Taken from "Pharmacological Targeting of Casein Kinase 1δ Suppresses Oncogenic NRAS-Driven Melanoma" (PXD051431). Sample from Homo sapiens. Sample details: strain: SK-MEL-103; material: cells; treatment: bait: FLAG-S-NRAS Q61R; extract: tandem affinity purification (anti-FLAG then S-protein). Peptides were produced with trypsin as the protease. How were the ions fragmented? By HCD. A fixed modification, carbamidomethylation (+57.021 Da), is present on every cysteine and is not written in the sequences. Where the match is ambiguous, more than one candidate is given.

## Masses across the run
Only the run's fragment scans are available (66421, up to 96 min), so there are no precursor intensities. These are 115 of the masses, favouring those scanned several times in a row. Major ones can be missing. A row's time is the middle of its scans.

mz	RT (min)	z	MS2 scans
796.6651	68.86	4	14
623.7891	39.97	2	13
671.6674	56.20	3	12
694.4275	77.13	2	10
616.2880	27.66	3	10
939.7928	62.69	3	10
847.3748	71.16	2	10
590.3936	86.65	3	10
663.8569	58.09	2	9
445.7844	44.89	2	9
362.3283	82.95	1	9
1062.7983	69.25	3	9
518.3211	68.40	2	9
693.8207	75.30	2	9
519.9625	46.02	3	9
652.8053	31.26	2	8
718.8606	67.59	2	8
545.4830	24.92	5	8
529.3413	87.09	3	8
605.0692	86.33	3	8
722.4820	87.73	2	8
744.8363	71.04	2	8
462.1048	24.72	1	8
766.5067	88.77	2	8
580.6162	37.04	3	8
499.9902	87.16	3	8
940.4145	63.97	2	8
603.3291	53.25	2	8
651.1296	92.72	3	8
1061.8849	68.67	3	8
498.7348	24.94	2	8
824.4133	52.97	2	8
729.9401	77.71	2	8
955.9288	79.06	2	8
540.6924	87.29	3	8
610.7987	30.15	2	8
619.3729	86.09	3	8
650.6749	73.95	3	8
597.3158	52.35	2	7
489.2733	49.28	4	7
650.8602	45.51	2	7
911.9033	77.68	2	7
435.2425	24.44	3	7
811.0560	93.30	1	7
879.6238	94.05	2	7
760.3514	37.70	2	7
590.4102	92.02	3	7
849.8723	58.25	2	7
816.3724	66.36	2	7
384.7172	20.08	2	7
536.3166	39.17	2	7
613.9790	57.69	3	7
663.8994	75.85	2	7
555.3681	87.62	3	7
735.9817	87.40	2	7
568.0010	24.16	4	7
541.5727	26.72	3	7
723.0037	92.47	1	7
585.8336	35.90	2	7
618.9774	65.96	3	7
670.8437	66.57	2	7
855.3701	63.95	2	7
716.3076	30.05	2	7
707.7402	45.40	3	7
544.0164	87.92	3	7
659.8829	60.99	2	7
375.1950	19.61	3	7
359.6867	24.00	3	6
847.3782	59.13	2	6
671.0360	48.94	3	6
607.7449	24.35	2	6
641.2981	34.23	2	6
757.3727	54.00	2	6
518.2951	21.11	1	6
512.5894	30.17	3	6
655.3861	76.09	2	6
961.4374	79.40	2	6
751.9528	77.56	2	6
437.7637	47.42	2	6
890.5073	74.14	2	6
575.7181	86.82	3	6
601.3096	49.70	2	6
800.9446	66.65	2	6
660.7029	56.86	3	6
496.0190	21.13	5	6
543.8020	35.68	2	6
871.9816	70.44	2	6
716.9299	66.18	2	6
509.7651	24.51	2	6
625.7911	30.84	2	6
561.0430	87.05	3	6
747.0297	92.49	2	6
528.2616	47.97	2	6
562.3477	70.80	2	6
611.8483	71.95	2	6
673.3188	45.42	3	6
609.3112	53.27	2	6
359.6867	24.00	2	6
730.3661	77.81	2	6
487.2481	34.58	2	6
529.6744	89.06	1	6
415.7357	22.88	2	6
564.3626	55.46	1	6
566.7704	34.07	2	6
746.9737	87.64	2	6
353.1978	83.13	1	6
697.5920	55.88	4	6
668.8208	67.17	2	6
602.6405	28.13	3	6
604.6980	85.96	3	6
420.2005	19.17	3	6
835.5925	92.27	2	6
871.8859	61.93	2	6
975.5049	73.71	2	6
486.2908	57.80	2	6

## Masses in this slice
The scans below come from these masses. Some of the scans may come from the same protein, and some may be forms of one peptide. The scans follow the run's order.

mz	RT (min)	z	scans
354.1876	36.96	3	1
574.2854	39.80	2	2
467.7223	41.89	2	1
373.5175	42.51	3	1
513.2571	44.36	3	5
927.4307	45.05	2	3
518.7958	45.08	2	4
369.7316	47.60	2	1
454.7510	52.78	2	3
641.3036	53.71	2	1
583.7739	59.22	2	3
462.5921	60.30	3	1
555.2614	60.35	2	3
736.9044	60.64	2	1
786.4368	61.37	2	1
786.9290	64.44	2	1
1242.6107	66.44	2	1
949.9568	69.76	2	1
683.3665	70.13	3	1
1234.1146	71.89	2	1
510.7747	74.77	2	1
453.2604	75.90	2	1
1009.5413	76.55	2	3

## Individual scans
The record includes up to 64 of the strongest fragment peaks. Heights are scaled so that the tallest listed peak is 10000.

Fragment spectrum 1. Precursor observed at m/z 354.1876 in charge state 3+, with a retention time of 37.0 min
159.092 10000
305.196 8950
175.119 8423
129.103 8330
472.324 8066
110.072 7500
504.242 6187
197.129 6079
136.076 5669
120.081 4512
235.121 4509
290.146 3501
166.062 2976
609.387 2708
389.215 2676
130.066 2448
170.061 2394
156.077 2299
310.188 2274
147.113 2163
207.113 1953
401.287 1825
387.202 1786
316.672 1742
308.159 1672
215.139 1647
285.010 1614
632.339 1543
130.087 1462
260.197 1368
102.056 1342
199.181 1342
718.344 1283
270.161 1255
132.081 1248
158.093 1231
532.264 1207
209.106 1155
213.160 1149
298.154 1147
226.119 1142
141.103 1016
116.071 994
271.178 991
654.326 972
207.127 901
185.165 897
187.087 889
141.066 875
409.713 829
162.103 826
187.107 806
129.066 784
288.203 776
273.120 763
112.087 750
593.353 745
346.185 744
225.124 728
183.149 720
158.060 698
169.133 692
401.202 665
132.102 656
Call: ELWKDVDR (prob. 99%)
From: Myosin-9 (MYH9, P35579) (or a close relative)
Annotation: 102.06: a1+; 112.09: immonium R-NH3; 158.09: y1-NH3+; 159.09: immonium W; 175.12: y1+; 215.14: a2+; 225.12: b2-H2O+; 273.12: y2-NH3+; 290.15: y2+; 308.16: y5-NH3++; 316.67: y5++; 389.22: y3+; 401.20: y6-NH3++; 409.71: y6++; 504.24: y4+; 632.34: y5+; 654.33: b5-H2O+

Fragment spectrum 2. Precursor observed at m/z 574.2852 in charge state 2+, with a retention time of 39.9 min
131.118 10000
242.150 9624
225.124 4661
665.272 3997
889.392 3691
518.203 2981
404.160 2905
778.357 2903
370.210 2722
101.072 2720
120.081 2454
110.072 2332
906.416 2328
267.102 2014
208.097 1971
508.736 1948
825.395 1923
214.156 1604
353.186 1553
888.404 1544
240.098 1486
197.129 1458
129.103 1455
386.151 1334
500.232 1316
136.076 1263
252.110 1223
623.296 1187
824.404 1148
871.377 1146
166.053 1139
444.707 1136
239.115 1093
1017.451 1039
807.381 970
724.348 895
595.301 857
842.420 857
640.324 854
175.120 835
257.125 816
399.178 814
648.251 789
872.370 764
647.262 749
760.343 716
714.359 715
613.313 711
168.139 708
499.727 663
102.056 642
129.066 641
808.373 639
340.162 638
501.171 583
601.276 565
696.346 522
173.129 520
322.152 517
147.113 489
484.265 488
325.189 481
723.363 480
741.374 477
Call: LQQLFNHTM[Oxidation] (prob. 99%)
From: Myosin-9 (MYH9, P35579) (or a close relative)
Annotation: 101.07: immonium Q; 102.06: y1-CH4SO+; 110.07: immonium H; 120.08: immonium F; 166.05: y1+; 214.16: a2+; 225.12: b2-NH3+; 239.12: int. HT; 242.15: b2+; 252.11: int. NH; 257.13: int. QQ; 267.10: y2+; 340.16: y3-CH4SO+; 353.19: b3-NH3+; 370.21: b3+; 386.15: y3-H2O+; 399.18: int. FNH; 404.16: y3+; 444.71: y7-H2O++; 508.74: y8-H2O++; 518.20: y4+; 601.28: y5-CH4SO+; 647.26: y5-H2O+; 648.25: y5-NH3+; 665.27: y5+; 714.36: y6-CH4SO+; 760.34: y6-H2O+; 778.36: y6+; 842.42: y7-CH4SO+; 888.40: y7-H2O+; 889.39: y7-NH3+; 906.42: y7+; 1017.45: y8-NH3+

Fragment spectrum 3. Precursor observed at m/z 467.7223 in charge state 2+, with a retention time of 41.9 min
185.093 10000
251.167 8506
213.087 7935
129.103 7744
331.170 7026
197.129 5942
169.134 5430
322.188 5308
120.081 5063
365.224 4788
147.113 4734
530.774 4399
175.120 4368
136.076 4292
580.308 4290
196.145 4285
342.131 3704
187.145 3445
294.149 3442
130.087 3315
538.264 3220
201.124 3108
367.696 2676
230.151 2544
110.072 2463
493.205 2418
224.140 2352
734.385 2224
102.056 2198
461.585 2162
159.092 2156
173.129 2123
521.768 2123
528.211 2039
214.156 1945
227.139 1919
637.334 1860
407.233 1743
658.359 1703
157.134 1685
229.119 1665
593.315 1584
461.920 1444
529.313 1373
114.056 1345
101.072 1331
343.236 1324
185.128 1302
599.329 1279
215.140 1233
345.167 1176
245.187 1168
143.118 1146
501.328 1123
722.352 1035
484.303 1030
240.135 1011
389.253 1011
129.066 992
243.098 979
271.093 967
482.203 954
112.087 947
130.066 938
Call: [Delta:H(2)C(2)]-ADEWLM[Oxidation]K (prob. 90%)
From: Myosin-9 (MYH9, P35579) (or a close relative)
Annotation: 102.06: immonium E; 129.10: y1-H2O+; 130.09: y1-NH3+; 147.11: y1+; 159.09: immonium W; 185.09: a2+; 213.09: b2+; 230.15: y2-CH4SO+; 294.15: y2+; 342.13: b3+; 343.24: y3-CH4SO+; 407.23: y3+; 528.21: b4+; 529.31: y4-CH4SO+; 593.32: y4+; 658.36: y5-CH4SO+; 722.35: y5+

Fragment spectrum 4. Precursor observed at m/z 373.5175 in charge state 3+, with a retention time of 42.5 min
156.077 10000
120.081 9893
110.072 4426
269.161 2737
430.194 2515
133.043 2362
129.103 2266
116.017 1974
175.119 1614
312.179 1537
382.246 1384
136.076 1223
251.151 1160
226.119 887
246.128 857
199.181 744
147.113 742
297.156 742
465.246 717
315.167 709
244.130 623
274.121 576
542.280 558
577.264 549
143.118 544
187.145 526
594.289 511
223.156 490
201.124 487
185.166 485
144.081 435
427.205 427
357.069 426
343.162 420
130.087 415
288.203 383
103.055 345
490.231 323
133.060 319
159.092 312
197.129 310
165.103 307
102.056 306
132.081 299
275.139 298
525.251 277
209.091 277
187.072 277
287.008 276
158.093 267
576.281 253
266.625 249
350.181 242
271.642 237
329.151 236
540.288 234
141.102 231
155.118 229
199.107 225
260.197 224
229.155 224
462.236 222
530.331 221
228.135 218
Call: DKADFCIIH (prob. 99%)
From: Myosin-9 (MYH9, P35579) (or a close relative)
Annotation: 110.07: immonium H; 120.08: immonium F; 133.04: immonium C(cam); 156.08: y1+; 187.07: int. AD; 226.12: b2-H2O+; 244.13: b2+; 246.13: int. CI-CO; 251.15: y2-H2O+; 269.16: y2+; 271.64: y4++; 274.12: int. CI; 297.16: b3-H2O+; 315.17: b3+; 382.25: y3+; 430.19: b4+; 462.24: int. KADF; 542.28: y4+; 577.26: b5+

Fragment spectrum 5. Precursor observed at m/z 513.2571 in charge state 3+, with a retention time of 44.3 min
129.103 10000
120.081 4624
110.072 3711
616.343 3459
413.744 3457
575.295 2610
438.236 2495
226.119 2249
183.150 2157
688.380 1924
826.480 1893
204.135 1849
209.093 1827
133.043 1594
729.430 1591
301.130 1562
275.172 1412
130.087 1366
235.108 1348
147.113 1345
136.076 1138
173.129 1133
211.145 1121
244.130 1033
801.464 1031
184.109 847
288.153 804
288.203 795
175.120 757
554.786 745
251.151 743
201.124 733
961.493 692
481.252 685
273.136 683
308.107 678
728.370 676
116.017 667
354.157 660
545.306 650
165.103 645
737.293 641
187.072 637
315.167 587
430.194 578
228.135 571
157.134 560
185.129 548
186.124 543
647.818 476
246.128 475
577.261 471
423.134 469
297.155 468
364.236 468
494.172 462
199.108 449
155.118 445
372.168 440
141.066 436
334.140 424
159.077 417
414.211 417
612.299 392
Compared with scan 4, this peptide measures about 419.22 Da heavier. Shared peaks include that scan's b2+, b3+, b4+ and b5+. Shifted by that mass, divided by the ion's charge: that scan's y1+ to 575.30 (y5+ here), y2+ to 688.38 (y6+ here), y3+ to 801.46 (y7+ here), y4+ to 961.49 (y8+ here), y4++ to 481.25 (y8++ here).
Call: DKADFCIIHYAGK (prob. 99%)
From: Myosin-9 (MYH9, P35579) (or a close relative)
Annotation: 110.07: immonium H; 120.08: immonium F; 129.10: y1-H2O+; 130.09: y1-NH3+; 133.04: immonium C(cam); 136.08: immonium Y; 147.11: y1+; 159.08: int. AD-CO; 186.12: y2-H2O+; 187.07: int. AD; 204.14: y2+; 226.12: b2-H2O+; 235.11: int. YA; 244.13: b2+; 251.15: int. IH; 273.14: int. HY-CO; 275.17: y3+; 288.15: y5++; 297.16: b3-H2O+; 301.13: int. HY; 308.11: int. FC; 315.17: b3+; 334.14: int. ADF; 364.24: int. IIH; 372.17: int. HYA; 423.13: int. DFC; 430.19: b4+; 438.24: y4+; 481.25: y8++; 494.17: int. ADFC; 554.79: y9++; 575.30: y5+; 577.26: b5+; 612.30: y10++; 647.82: y11++; 688.38: y6+; 737.29: b6+; 801.46: y7+; 961.49: y8+

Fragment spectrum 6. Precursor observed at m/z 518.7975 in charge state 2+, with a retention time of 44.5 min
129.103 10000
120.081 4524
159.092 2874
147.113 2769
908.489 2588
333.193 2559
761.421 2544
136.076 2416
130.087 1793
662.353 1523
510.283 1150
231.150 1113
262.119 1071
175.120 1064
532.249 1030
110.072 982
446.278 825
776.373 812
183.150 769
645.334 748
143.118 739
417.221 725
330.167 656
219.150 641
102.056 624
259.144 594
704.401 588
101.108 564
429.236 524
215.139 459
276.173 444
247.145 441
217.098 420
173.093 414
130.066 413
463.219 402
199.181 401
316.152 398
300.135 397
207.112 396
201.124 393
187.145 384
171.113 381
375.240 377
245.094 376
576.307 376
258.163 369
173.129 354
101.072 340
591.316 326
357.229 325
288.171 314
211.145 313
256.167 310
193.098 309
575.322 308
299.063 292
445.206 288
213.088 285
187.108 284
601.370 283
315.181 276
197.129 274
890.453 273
Call: KFVSELWK (prob. 99%)
From: Myosin-9 (MYH9, P35579)
Annotation: 101.11: a1+; 102.06: immonium E; 120.08: immonium F; 129.10: y1-H2O+; 130.09: y1-NH3+; 147.11: y1+; 159.09: immonium W; 187.11: int. VS; 219.15: int. FV-CO; 247.15: int. FV; 258.16: b2-H2O+; 259.14: b2-NH3+; 276.17: b2+; 315.18: y2-H2O+; 316.15: int. VSE; 330.17: int. SEL; 333.19: y2+; 357.23: b3-H2O+; 375.24: b3+; 429.24: int. VSEL; 446.28: y3+; 463.22: int. FVSE; 510.28: precursor-NH3++; 575.32: y4+; 591.32: b5+; 662.35: y5+; 704.40: b6+; 761.42: y6+; 908.49: y7+

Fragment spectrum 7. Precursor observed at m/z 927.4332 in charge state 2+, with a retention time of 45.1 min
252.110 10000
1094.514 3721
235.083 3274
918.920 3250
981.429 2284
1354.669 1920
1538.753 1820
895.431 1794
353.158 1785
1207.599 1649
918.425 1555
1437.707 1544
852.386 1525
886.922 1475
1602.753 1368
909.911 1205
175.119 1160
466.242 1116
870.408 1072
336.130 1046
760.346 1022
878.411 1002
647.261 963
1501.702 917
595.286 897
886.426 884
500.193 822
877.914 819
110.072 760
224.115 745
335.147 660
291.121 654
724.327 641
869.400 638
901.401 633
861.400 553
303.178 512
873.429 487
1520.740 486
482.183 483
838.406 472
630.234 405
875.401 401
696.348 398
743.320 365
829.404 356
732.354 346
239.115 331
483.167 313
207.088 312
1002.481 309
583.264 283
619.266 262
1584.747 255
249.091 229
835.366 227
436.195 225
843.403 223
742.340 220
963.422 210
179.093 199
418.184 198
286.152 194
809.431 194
Call: NHTM[Oxidation]FILEQEEYQR (prob. 99%)
From: Myosin-9 (MYH9, P35579) (or a close relative)
Annotation: 110.07: immonium H; 175.12: y1+; 224.12: a2+; 235.08: b2-NH3+; 239.12: int. HT; 249.09: int. TM[Oxidation]; 252.11: b2+; 286.15: y2-NH3+; 303.18: y2+; 335.15: b3-H2O+; 336.13: b3-NH3+; 353.16: b3+; 436.20: b4-CH4SO+; 466.24: y3+; 482.18: b4-H2O+; 483.17: b4-NH3+; 500.19: b4+; 583.26: b5-CH4SO+; 595.29: y4+; 619.27: a5+; 630.23: b5-NH3+; 647.26: b5+; 696.35: b6-CH4SO+; 724.33: y5+; 732.35: a6+; 742.34: b6-H2O+; 743.32: b6-NH3+; 760.35: b6+; 809.43: b7-CH4SO+; 835.37: y6-NH3+; 838.41: y13-CH4SO++; 852.39: y6+; 861.40: y13-H2O++; 870.41: y13++; 873.43: b7+; 895.43: precursor-CH4SO++; 918.43: precursor-H2O++; 918.92: precursor-NH3++; 963.42: y7-H2O+; 981.43: y7+; 1002.48: b8+; 1094.51: y8+; 1207.60: y9+; 1354.67: y10+; 1437.71: y11-CH4SO+; 1501.70: y11+; 1538.75: y12-CH4SO+; 1584.75: y12-H2O+; 1602.75: y12+

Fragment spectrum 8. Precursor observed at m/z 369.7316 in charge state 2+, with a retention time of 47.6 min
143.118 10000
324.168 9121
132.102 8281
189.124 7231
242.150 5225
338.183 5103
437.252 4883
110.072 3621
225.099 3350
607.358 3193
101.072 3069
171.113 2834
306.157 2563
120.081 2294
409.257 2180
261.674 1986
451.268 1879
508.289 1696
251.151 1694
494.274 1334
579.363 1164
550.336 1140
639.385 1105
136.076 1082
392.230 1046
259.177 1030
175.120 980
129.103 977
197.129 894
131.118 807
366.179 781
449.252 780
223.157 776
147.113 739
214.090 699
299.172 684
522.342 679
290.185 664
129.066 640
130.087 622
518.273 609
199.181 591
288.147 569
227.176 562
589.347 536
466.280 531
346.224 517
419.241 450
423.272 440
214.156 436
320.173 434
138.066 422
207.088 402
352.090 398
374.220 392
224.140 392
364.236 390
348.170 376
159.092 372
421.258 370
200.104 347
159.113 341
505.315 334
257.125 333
Call: VSHLLGI (prob. 95%)
From: Myosin-9 (MYH9, P35579)
Annotation: 110.07: immonium H; 132.10: y1+; 159.11: a2+; 171.11: y2-H2O+; 189.12: y2+; 306.16: b3-H2O+; 320.17: int. SHL-H2O; 324.17: b3+; 338.18: int. SHL; 364.24: int. HLL; 409.26: a4+; 419.24: b4-H2O+; 421.26: int. HLLG; 437.25: b4+; 451.27: int. SHLL; 522.34: a5+; 550.34: b5+; 579.36: a6+; 589.35: b6-H2O+; 607.36: b6+; 639.39: y6+

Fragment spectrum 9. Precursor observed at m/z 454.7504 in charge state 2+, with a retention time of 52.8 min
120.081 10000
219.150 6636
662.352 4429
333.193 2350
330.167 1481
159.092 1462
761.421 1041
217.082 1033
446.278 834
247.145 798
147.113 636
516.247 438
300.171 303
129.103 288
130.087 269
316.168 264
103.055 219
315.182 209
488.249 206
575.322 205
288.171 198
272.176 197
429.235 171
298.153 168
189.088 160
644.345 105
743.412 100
Compared with scan 6, this peptide measures about 128.09 Da lighter. Shared peaks include that scan's y1+, y2+, y3+, y4+, y5+ and y6+. Moved by the same mass: that scan's b3+ to 247.15 (b2+ here).
Call: FVSELWK (prob. 99%)
From: Myosin-9 (MYH9, P35579)
Annotation: 120.08: immonium F; 129.10: y1-H2O+; 130.09: y1-NH3+; 147.11: y1+; 159.09: immonium W; 189.09: int. SE-CO; 217.08: int. SE; 219.15: a2+; 247.15: b2+; 272.18: int. LW-CO; 300.17: int. LW; 315.18: y2-H2O+; 316.17: b3-H2O+; 330.17: int. SEL; 333.19: y2+; 429.24: int. VSEL; 446.28: y3+; 516.25: int. SELW; 575.32: y4+; 644.35: y5-H2O+; 662.35: y5+; 743.41: y6-H2O+; 761.42: y6+

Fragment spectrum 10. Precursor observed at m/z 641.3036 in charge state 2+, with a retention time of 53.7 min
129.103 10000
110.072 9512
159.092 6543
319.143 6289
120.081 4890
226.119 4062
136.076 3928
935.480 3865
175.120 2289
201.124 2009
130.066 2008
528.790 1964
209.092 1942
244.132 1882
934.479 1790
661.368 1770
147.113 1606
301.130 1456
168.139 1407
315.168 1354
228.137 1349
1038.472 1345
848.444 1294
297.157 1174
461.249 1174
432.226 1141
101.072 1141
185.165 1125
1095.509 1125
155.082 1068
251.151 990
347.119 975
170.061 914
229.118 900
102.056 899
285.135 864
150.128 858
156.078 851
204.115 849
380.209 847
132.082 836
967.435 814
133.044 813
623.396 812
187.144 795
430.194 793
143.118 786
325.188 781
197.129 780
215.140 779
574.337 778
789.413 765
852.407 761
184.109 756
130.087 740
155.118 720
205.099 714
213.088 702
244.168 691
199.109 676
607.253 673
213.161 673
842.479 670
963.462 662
Against scan 4, this peptide measures about 163.06 Da heavier. Shared peaks include scan 4's b2+, b3+ and b4+. Shifted by that mass: that scan's y1+ to 319.14 (y2+ here), y2+ to 432.23 (y3+ here).
Call: DKADFCIIHY (prob. 99%)
From: Myosin-9 (MYH9, P35579) (or a close relative)
Annotation: 110.07: immonium H; 120.08: immonium F; 133.04: immonium C(cam); 136.08: immonium Y; 226.12: b2-H2O+; 244.13: b2+; 297.16: b3-H2O+; 301.13: y2-H2O+; 315.17: b3+; 319.14: y2+; 430.19: b4+; 432.23: y3+; 852.41: y6+; 963.46: b8+; 967.44: y7+; 1038.47: y8+

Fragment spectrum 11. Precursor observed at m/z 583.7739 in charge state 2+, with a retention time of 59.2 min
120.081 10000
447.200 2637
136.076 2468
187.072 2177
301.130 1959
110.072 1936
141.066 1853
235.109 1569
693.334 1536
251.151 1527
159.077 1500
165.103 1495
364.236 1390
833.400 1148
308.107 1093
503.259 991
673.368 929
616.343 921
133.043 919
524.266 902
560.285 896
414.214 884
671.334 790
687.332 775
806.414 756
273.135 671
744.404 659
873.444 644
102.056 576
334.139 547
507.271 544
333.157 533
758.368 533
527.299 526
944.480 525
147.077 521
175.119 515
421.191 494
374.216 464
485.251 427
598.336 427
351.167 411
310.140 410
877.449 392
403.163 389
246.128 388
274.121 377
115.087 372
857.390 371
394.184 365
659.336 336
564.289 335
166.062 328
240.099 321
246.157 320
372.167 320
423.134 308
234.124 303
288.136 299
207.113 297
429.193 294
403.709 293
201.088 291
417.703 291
Call: ADFCIIHYAG (prob. 99%)
From: Myosin-9 (MYH9, P35579) (or a close relative)
Annotation: 110.07: immonium H; 120.08: immonium F; 133.04: immonium C(cam); 136.08: immonium Y; 147.08: y2+; 159.08: a2+; 187.07: b2+; 207.11: int. YA-CO; 235.11: int. YA; 246.13: int. CI-CO; 251.15: int. IH; 273.14: int. HY-CO; 274.12: int. CI; 301.13: int. HY; 308.11: int. FC; 310.14: y3+; 334.14: b3+; 364.24: int. IIH; 372.17: int. HYA; 414.21: int. IHY; 421.19: int. FCI; 423.13: int. DFC; 447.20: y4+; 485.25: int. IHYA; 524.27: int. CIIH; 527.30: int. IIHY; 560.29: y5+; 673.37: y6+; 833.40: y7+

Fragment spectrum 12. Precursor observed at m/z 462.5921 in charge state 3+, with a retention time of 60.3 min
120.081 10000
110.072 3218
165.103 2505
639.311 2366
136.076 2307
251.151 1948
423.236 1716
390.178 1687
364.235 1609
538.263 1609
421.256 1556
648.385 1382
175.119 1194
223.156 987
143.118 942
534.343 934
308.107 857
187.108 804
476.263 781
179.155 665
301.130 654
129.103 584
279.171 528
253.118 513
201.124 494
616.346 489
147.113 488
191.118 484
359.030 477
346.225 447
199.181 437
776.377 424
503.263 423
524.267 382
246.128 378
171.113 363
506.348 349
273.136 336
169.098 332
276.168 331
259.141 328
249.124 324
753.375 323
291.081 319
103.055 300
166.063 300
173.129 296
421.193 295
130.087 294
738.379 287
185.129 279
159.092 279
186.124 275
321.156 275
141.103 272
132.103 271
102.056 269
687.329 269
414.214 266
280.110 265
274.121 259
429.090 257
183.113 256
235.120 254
Call: HLLGINVTDFTR (prob. 99%)
From: Myosin-9 (MYH9, P35579)
Annotation: 110.07: immonium H; 120.08: immonium F; 143.12: int. LG-CO; 171.11: int. LG; 173.13: int. VT-CO; 175.12: y1+; 183.11: int. VT-H2O; 201.12: int. VT; 223.16: a2+; 249.12: int. FT; 251.15: b2+; 259.14: y2-NH3+; 276.17: y2+; 346.23: b3-H2O+; 364.24: b3+; 421.26: b4+; 423.24: y3+; 506.35: a5+; 534.34: b5+; 538.26: y4+; 639.31: y5+; 648.39: b6+; 738.38: y6+

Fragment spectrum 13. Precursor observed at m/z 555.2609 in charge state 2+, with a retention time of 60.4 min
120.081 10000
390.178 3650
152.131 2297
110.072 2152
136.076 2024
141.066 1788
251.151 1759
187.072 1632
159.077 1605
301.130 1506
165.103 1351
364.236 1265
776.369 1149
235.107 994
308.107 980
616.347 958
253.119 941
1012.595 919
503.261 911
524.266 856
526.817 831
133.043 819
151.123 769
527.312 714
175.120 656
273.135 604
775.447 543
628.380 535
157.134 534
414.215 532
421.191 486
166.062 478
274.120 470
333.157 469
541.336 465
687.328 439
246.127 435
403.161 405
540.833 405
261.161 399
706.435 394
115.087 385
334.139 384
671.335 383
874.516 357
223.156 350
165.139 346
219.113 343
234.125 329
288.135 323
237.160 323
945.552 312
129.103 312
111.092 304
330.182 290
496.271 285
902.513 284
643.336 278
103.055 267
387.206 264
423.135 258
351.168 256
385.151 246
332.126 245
Compared with scan 11, this peptide measures about 57.03 Da lighter. The peaks in common include scan 11's b2+ and b3+. Moved by the same mass: that scan's y3+ to 253.12 (y2+ here), y4+ to 390.18 (y3+ here), y5+ to 503.26 (y4+ here), y6+ to 616.35 (y5+ here).
Call: ADFCIIHYA (prob. 99%)
From: Myosin-9 (MYH9, P35579) (or a close relative)
Annotation: 110.07: immonium H; 120.08: immonium F; 133.04: immonium C(cam); 136.08: immonium Y; 159.08: a2+; 187.07: b2+; 223.16: int. IH-CO; 235.11: y2-H2O+; 246.13: int. CI-CO; 251.15: int. IH; 253.12: y2+; 273.14: int. HY-CO; 274.12: int. CI; 301.13: int. HY; 308.11: int. FC; 334.14: b3+; 364.24: int. IIH; 387.21: int. CII; 390.18: y3+; 414.22: int. IHY; 421.19: int. FCI; 423.14: int. DFC; 503.26: y4+; 524.27: int. CIIH; 616.35: y5+

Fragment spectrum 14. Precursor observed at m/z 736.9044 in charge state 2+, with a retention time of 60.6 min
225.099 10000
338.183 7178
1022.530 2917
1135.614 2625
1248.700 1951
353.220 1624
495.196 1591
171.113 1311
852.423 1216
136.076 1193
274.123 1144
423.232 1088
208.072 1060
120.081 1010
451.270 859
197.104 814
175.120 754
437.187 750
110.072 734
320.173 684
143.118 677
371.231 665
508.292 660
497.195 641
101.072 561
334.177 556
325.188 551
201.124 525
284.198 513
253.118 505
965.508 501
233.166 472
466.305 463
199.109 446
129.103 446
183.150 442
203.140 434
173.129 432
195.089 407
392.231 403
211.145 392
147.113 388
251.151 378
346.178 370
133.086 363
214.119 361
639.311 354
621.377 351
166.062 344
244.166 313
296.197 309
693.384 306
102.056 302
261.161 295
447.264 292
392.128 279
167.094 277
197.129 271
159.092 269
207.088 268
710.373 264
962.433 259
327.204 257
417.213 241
Against scan 12, the neutral mass is about 87.04 Da heavier. The peaks in common include that scan's y1+, y3+ and y5+. Moved by the same mass: scan 12's b2+ to 338.18 (b3+ here), b3+ to 451.27 (b4+ here), b4+ to 508.29 (b5+ here), b5+ to 621.38 (b6+ here).
Call: SHLLGINVTDFTR (prob. 99%)
From: Myosin-9 (MYH9, P35579)
Annotation: 110.07: immonium H; 120.08: immonium F; 143.12: int. LG-CO; 171.11: int. LG; 173.13: int. VT-CO; 175.12: y1+; 197.10: a2+; 201.12: int. VT; 207.09: b2-H2O+; 214.12: int. NV; 225.10: b2+; 251.15: int. HL; 284.20: int. LLG; 320.17: b3-H2O+; 327.20: int. INV; 338.18: b3+; 423.23: y3+; 451.27: b4+; 508.29: b5+; 621.38: b6+; 639.31: y5+; 693.38: y12++; 852.42: y7+; 965.51: y8+; 1022.53: y9+; 1135.61: y10+; 1248.70: y11+

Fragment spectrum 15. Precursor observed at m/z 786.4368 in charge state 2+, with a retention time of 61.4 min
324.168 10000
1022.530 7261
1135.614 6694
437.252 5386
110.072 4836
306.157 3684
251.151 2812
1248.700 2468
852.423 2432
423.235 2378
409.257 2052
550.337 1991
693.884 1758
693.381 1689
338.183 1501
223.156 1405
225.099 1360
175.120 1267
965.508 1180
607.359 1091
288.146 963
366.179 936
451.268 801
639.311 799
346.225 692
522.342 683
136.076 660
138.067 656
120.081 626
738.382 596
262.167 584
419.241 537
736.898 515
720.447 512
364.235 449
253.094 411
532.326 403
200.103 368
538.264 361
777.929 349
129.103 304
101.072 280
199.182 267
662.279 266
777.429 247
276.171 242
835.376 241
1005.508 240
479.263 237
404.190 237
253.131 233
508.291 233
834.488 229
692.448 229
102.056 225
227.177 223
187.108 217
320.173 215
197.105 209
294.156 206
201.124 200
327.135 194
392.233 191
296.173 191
Compared with scan 14, this peptide measures about 99.06 Da heavier. Recurring here: that scan's y3+, y5+, y7+, y8+, y9+, y10+, y11+ and y12++. Shifted by that mass: scan 14's b2+ to 324.17 (b3+ here), b3+ to 437.25 (b4+ here), b4+ to 550.34 (b5+ here), b5+ to 607.36 (b6+ here), b6+ to 720.45 (b7+ here).
Call: VSHLLGINVTDFTR (prob. 99%)
From: Myosin-9 (MYH9, P35579)
Annotation: 110.07: immonium H; 120.08: immonium F; 175.12: y1+; 187.11: b2+; 197.11: int. SH-CO; 199.18: int. LL-CO; 201.12: int. VT; 223.16: int. HL-CO; 225.10: int. SH; 227.18: int. LL; 251.15: int. HL; 276.17: y2+; 296.17: a3+; 306.16: b3-H2O+; 320.17: int. SHL-H2O; 324.17: b3+; 338.18: int. SHL; 364.24: int. HLL; 409.26: a4+; 419.24: b4-H2O+; 423.24: y3+; 437.25: b4+; 451.27: int. SHLL; 522.34: a5+; 532.33: b5-H2O+; 538.26: y4+; 550.34: b5+; 607.36: b6+; 639.31: y5+; 692.45: a7+; 693.38: y12++; 693.88: y12++ isotope; 720.45: b7+; 736.90: y13++; 738.38: y6+; 777.43: precursor-H2O++; 777.93: precursor-H2O++ isotope; 834.49: b8+; 852.42: y7+; 965.51: y8+; 1005.51: y9-NH3+; 1022.53: y9+; 1135.61: y10+; 1248.70: y11+

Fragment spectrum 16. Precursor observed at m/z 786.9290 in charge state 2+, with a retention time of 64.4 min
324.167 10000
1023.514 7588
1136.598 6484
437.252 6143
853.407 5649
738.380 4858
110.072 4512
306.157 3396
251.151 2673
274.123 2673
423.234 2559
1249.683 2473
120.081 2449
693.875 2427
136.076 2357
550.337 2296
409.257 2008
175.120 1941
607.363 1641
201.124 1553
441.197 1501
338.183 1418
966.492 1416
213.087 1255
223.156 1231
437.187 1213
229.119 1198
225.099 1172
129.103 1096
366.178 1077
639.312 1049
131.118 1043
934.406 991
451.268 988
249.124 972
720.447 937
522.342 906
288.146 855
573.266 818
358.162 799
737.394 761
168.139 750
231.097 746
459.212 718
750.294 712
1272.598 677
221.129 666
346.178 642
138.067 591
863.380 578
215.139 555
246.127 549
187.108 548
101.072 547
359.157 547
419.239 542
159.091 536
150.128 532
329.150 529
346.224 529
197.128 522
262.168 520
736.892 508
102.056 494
Compared with scan 15, the neutral mass is about 0.98 Da heavier. The peaks in common include scan 15's b4+, b5+, b6+, b7+, y1+, y3+, y5+ and y6+. Shifted by that mass: scan 15's y7+ to 853.41, y8+ to 966.49, y9+ to 1023.51, y10+ to 1136.60, y11+ to 1249.68.
Call: VSHLLGIN[Deamidated]VTDFTR (prob. 99%)
From: Myosin-9 (MYH9, P35579)
Annotation: 110.07: immonium H; 120.08: immonium F; 175.12: y1+; 187.11: b2+; 201.12: int. VT; 221.13: int. FT-CO; 223.16: int. HL-CO; 225.10: int. SH; 229.12: int. IN[Deamidated]; 249.12: int. FT; 251.15: int. HL; 306.16: b3-H2O+; 324.17: b3+; 338.18: int. SHL; 409.26: a4+; 419.24: b4-H2O+; 423.23: y3+; 437.25: b4+; 451.27: int. SHLL; 522.34: a5+; 550.34: b5+; 607.36: b6+; 639.31: y5+; 693.88: y12++; 720.45: b7+; 737.39: y13++; 738.38: y6+; 853.41: y7+; 966.49: y8+; 1023.51: y9+; 1136.60: y10+; 1249.68: y11+

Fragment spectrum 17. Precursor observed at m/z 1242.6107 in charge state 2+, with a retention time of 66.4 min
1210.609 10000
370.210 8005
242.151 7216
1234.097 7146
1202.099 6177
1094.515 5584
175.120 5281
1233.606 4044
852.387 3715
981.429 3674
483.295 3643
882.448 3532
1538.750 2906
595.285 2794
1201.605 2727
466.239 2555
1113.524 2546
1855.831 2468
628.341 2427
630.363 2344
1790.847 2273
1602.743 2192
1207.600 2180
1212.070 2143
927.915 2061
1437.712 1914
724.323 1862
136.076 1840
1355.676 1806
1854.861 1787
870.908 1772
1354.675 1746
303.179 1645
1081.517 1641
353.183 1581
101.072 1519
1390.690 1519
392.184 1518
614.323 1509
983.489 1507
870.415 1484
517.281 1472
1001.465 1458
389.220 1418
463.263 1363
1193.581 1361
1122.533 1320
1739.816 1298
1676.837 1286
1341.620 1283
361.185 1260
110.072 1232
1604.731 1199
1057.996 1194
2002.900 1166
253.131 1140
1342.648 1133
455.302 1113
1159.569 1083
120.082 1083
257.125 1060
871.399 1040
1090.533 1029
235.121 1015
Against scan 7, this peptide measures about 630.35 Da heavier. Shared peaks include scan 7's y5+, y6+, y7+, y8+, y9+, y10+, y12+ and y13++. Shifted by that mass: scan 7's b2+ to 882.45 (b7+ here), b6+ to 1390.69 (b11+ here).
Call: LQQLFN[Deamidated]HTM[Oxidation]FILEQEEYQR (prob. 99%)
From: Myosin-9 (MYH9, P35579) (or a close relative)
Annotation: 101.07: immonium Q; 110.07: immonium H; 120.08: immonium F; 136.08: immonium Y; 175.12: y1+; 242.15: b2+; 257.13: int. QQ; 303.18: y2+; 353.18: b3-NH3+; 370.21: b3+; 389.22: int. QLF; 455.30: a4+; 466.24: y3+; 483.30: b4+; 517.28: int. QQLF; 595.29: y4+; 630.36: b5+; 724.32: y5+; 852.39: y6+; 870.42: y13++; 882.45: b7+; 927.92: y14++; 981.43: y7+; 983.49: b8+; 1001.47: y15++; 1058.00: y16++; 1094.52: y8+; 1207.60: y9+; 1210.61: precursor-CH4SO++; 1233.61: precursor-H2O++; 1234.10: precursor-NH3++; 1354.68: y10+; 1355.68: y10+ isotope; 1390.69: b11+; 1437.71: y11-CH4SO+; 1538.75: y12-CH4SO+; 1602.74: y12+; 1739.82: y13+; 1790.85: y14-CH4SO+; 1854.86: y14+

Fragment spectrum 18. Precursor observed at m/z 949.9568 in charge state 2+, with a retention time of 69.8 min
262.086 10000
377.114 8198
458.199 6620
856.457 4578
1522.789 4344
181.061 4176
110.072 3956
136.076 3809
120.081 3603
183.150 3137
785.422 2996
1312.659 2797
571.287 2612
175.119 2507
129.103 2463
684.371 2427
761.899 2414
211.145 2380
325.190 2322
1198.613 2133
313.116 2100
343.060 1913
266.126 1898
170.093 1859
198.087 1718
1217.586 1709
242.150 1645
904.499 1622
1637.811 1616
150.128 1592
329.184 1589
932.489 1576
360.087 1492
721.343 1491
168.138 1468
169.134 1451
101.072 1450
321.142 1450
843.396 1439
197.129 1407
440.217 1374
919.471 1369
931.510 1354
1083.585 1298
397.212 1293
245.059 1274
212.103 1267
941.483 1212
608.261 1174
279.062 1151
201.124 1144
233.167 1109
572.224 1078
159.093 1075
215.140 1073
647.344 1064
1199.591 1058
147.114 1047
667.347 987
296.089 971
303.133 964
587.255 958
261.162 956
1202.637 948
Call: NM[Oxidation]DPLNDNIATLLHQSS (prob. 99%)
From: Myosin-9 (MYH9, P35579)
Annotation: 101.07: immonium Q; 110.07: immonium H; 183.15: int. PL-CO; 197.13: int. TL-H2O; 198.09: b2-CH4SO+; 211.15: int. PL; 215.14: int. TL; 245.06: b2-NH3+; 262.09: b2+; 266.13: int. HQ; 303.13: y3-H2O+; 313.12: b3-CH4SO+; 321.14: y3+; 325.19: int. PLN; 360.09: b3-NH3+; 377.11: b3+; 440.22: int. DPLN; 458.20: y4+; 571.29: y5+; 587.26: b5+; 667.35: y6-NH3+; 684.37: y6+; 761.90: y14++; 785.42: y7+; 856.46: y8+; 1083.59: y10+; 1198.61: y11+; 1312.66: y12+; 1522.79: y14+; 1637.81: y15+

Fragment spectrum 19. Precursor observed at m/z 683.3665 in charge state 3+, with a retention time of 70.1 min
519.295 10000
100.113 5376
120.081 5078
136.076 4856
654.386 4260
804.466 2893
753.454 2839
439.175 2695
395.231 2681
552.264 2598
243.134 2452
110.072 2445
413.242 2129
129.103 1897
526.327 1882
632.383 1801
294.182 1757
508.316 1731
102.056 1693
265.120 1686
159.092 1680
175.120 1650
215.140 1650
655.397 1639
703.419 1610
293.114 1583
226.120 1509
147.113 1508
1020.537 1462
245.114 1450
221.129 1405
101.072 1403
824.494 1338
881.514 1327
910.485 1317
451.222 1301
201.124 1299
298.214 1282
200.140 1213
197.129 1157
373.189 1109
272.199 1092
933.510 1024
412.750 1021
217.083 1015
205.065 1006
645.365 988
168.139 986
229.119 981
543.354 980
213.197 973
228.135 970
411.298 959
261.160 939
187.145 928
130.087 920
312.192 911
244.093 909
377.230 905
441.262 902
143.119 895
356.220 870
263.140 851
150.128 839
Call: no peptide assigned

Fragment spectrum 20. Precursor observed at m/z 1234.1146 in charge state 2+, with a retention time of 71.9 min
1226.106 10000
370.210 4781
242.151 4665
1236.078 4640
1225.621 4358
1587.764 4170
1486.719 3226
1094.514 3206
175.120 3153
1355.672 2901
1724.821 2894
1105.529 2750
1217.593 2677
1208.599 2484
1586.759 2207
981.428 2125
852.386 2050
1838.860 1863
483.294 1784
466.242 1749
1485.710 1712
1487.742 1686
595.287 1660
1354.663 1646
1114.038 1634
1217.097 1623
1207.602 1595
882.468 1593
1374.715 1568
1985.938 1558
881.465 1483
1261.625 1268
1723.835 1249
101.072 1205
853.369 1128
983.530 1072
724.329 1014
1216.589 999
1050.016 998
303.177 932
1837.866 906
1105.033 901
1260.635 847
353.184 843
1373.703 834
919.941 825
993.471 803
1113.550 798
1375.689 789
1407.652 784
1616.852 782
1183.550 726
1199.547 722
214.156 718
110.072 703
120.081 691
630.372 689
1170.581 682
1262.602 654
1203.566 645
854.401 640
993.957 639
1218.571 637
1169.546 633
Compared with scan 17, this peptide measures about 16.99 Da lighter. Recurring here: scan 17's y3+, y4+, y5+, y6+, y7+, y8+, y9+ and y10+. Moved by the same mass: scan 17's b11+ to 1373.70, y14+ to 1837.87.
Call: LQQLFNHTMFILEQEEYQR (prob. 99%)
From: Myosin-9 (MYH9, P35579) (or a close relative)
Annotation: 101.07: immonium Q; 110.07: immonium H; 120.08: immonium F; 175.12: y1+; 214.16: a2+; 242.15: b2+; 303.18: y2+; 353.18: b3-NH3+; 370.21: b3+; 466.24: y3+; 483.29: b4+; 595.29: y4+; 724.33: y5+; 852.39: y6+; 881.47: b7+; 882.47: b7+ isotope; 981.43: y7+; 1094.51: y8+; 1105.03: y17-NH3++; 1113.55: b9+; 1207.60: y9+; 1260.64: b10+; 1354.66: y10+; 1373.70: b11+; 1485.71: y11+; 1586.76: y12+; 1587.76: y12+ isotope; 1723.84: y13+; 1837.87: y14+; 1838.86: y14+ isotope

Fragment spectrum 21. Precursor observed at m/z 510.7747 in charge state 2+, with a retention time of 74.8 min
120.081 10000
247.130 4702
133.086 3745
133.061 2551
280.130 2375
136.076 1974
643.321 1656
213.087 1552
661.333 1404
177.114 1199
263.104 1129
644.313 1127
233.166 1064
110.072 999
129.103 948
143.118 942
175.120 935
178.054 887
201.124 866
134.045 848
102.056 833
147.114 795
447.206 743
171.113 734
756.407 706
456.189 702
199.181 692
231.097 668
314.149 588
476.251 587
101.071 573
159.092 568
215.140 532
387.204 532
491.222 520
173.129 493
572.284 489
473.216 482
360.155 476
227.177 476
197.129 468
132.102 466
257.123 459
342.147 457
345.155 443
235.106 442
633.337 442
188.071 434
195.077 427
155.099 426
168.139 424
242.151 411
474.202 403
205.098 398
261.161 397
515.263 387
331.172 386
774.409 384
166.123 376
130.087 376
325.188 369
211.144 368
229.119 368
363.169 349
Call: QGASFLGILD (prob. 50%); else QGASFIGILD (prob. 50%)
The I/L forms fit the peaks equally well.
From: Myosin-9 (MYH9, P35579) (or a close relative)
Annotation (best match): 101.07: a1+; 120.08: immonium F; 134.05: y1+; 229.12: y2-H2O+; 247.13: y2+; 257.12: b3+; 363.17: int. GASF; 473.22: b5-H2O+; 474.20: b5-NH3+; 491.22: b5+; 633.34: a7+; 643.32: b7-H2O+; 644.31: b7-NH3+; 661.33: b7+; 756.41: b8-H2O+; 774.41: b8+

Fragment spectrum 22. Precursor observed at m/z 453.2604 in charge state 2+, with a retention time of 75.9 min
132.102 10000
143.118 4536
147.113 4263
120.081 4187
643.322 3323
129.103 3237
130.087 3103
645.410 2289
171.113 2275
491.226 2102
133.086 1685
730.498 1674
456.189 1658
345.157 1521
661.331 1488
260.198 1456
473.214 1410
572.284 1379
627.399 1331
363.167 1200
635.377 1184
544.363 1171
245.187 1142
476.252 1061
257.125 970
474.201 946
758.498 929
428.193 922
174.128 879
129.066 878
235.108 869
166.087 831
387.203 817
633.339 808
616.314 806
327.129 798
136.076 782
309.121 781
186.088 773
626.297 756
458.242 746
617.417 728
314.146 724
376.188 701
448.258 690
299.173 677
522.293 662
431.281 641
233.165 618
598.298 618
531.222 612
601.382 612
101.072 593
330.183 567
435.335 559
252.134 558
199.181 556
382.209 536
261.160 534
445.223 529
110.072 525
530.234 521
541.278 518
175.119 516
Call: QGASFLGIL (prob. 50%); else QGASFIGIL (prob. 50%)
The I/L forms fit the peaks equally well.
From: Myosin-9 (MYH9, P35579) (or a close relative)
Annotation (best match): 101.07: a1+; 120.08: immonium F; 132.10: y1+; 186.09: b2+; 245.19: y2+; 257.13: b3+; 327.13: b4-NH3+; 363.17: int. GASF; 473.21: b5-H2O+; 474.20: b5-NH3+; 491.23: b5+; 633.34: a7+; 643.32: b7-H2O+; 661.33: b7+

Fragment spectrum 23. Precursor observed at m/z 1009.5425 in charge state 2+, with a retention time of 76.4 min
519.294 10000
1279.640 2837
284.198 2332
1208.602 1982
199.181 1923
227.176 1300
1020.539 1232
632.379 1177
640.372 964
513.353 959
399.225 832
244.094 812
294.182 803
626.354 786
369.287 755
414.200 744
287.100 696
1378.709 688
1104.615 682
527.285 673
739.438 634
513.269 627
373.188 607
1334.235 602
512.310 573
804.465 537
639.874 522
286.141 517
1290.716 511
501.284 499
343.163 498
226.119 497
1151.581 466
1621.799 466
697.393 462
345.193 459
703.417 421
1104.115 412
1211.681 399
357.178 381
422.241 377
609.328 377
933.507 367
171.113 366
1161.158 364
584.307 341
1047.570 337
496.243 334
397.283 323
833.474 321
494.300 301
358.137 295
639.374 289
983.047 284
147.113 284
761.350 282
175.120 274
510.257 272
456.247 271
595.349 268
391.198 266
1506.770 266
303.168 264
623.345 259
Call: IIGLDQVAGMSETALPGAFK (prob. 99%)
From: Myosin-9 (MYH9, P35579)
Annotation: 147.11: y1+; 171.11: int. IG; 199.18: a2+; 226.12: int. PGA; 227.18: b2+; 244.09: int. DQ; 284.20: b3+; 286.14: int. GLD; 294.18: y2+; 343.16: int. DQV; 357.18: int. LDQ; 369.29: a4+; 373.19: int. PGAF; 397.28: b4+; 399.23: int. IGLD; 414.20: int. GLDQ; 422.24: y4+; 456.25: int. LDQV; 494.30: b5-H2O+; 512.31: b5+; 519.29: y5+; 623.35: b6-NH3+; 632.38: y6+; 640.37: b6+; 703.42: y7+; 739.44: b7+; 804.47: y8+; 933.51: y9+; 1020.54: y10+; 1151.58: y11+; 1208.60: y12+; 1279.64: y13+; 1378.71: y14+; 1506.77: y15+; 1621.80: y16+

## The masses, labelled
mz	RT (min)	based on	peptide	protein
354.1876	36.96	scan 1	ELWKDVDR	MYH9 (or a close relative)
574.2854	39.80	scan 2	LQQLFNHTM[Oxidation]	MYH9 (or a close relative)
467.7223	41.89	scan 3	[Delta:H(2)C(2)]-ADEWLM[Oxidation]K	MYH9 (or a close relative)
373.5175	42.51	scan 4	DKADFCIIH	MYH9 (or a close relative)
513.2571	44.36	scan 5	DKADFCIIHYAGK	MYH9 (or a close relative)
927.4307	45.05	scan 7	NHTM[Oxidation]FILEQEEYQR	MYH9 (or a close relative)
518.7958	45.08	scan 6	KFVSELWK	MYH9
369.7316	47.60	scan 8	VSHLLGI	MYH9
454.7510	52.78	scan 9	FVSELWK	MYH9
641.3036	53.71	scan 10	DKADFCIIHY	MYH9 (or a close relative)
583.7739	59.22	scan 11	ADFCIIHYAG	MYH9 (or a close relative)
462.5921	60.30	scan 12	HLLGINVTDFTR	MYH9
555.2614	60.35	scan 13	ADFCIIHYA	MYH9 (or a close relative)
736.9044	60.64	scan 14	SHLLGINVTDFTR	MYH9
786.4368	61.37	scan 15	VSHLLGINVTDFTR	MYH9
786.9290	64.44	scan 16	VSHLLGIN[Deamidated]VTDFTR	MYH9
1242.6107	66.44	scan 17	LQQLFN[Deamidated]HTM[Oxidation]FILEQEEYQR	MYH9 (or a close relative)
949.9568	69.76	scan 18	NM[Oxidation]DPLNDNIATLLHQSS	MYH9
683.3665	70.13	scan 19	not assigned	-
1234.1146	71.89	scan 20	LQQLFNHTMFILEQEEYQR	MYH9 (or a close relative)
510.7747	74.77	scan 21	QGASFLGILD (I or L uncertain)	MYH9 (or a close relative)
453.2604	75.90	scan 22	QGASFLGIL (I or L uncertain)	MYH9 (or a close relative)
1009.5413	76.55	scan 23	IIGLDQVAGMSETALPGAFK	MYH9

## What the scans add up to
- Scans 1, 2, 3, 4, 5, 6, 7, 8, 9, 10, 11, 12, 13, 14, 15, 16, 17, 18, 20, 21, 22 and 23: 20 peptides of Myosin-9 (MYH9, P35579). These scans cover residues 374-387, 443-452, 476-494, 564-576, 581-604 and 606-637 of its 1960 residues. 12 of the peptides could also come from a close relative.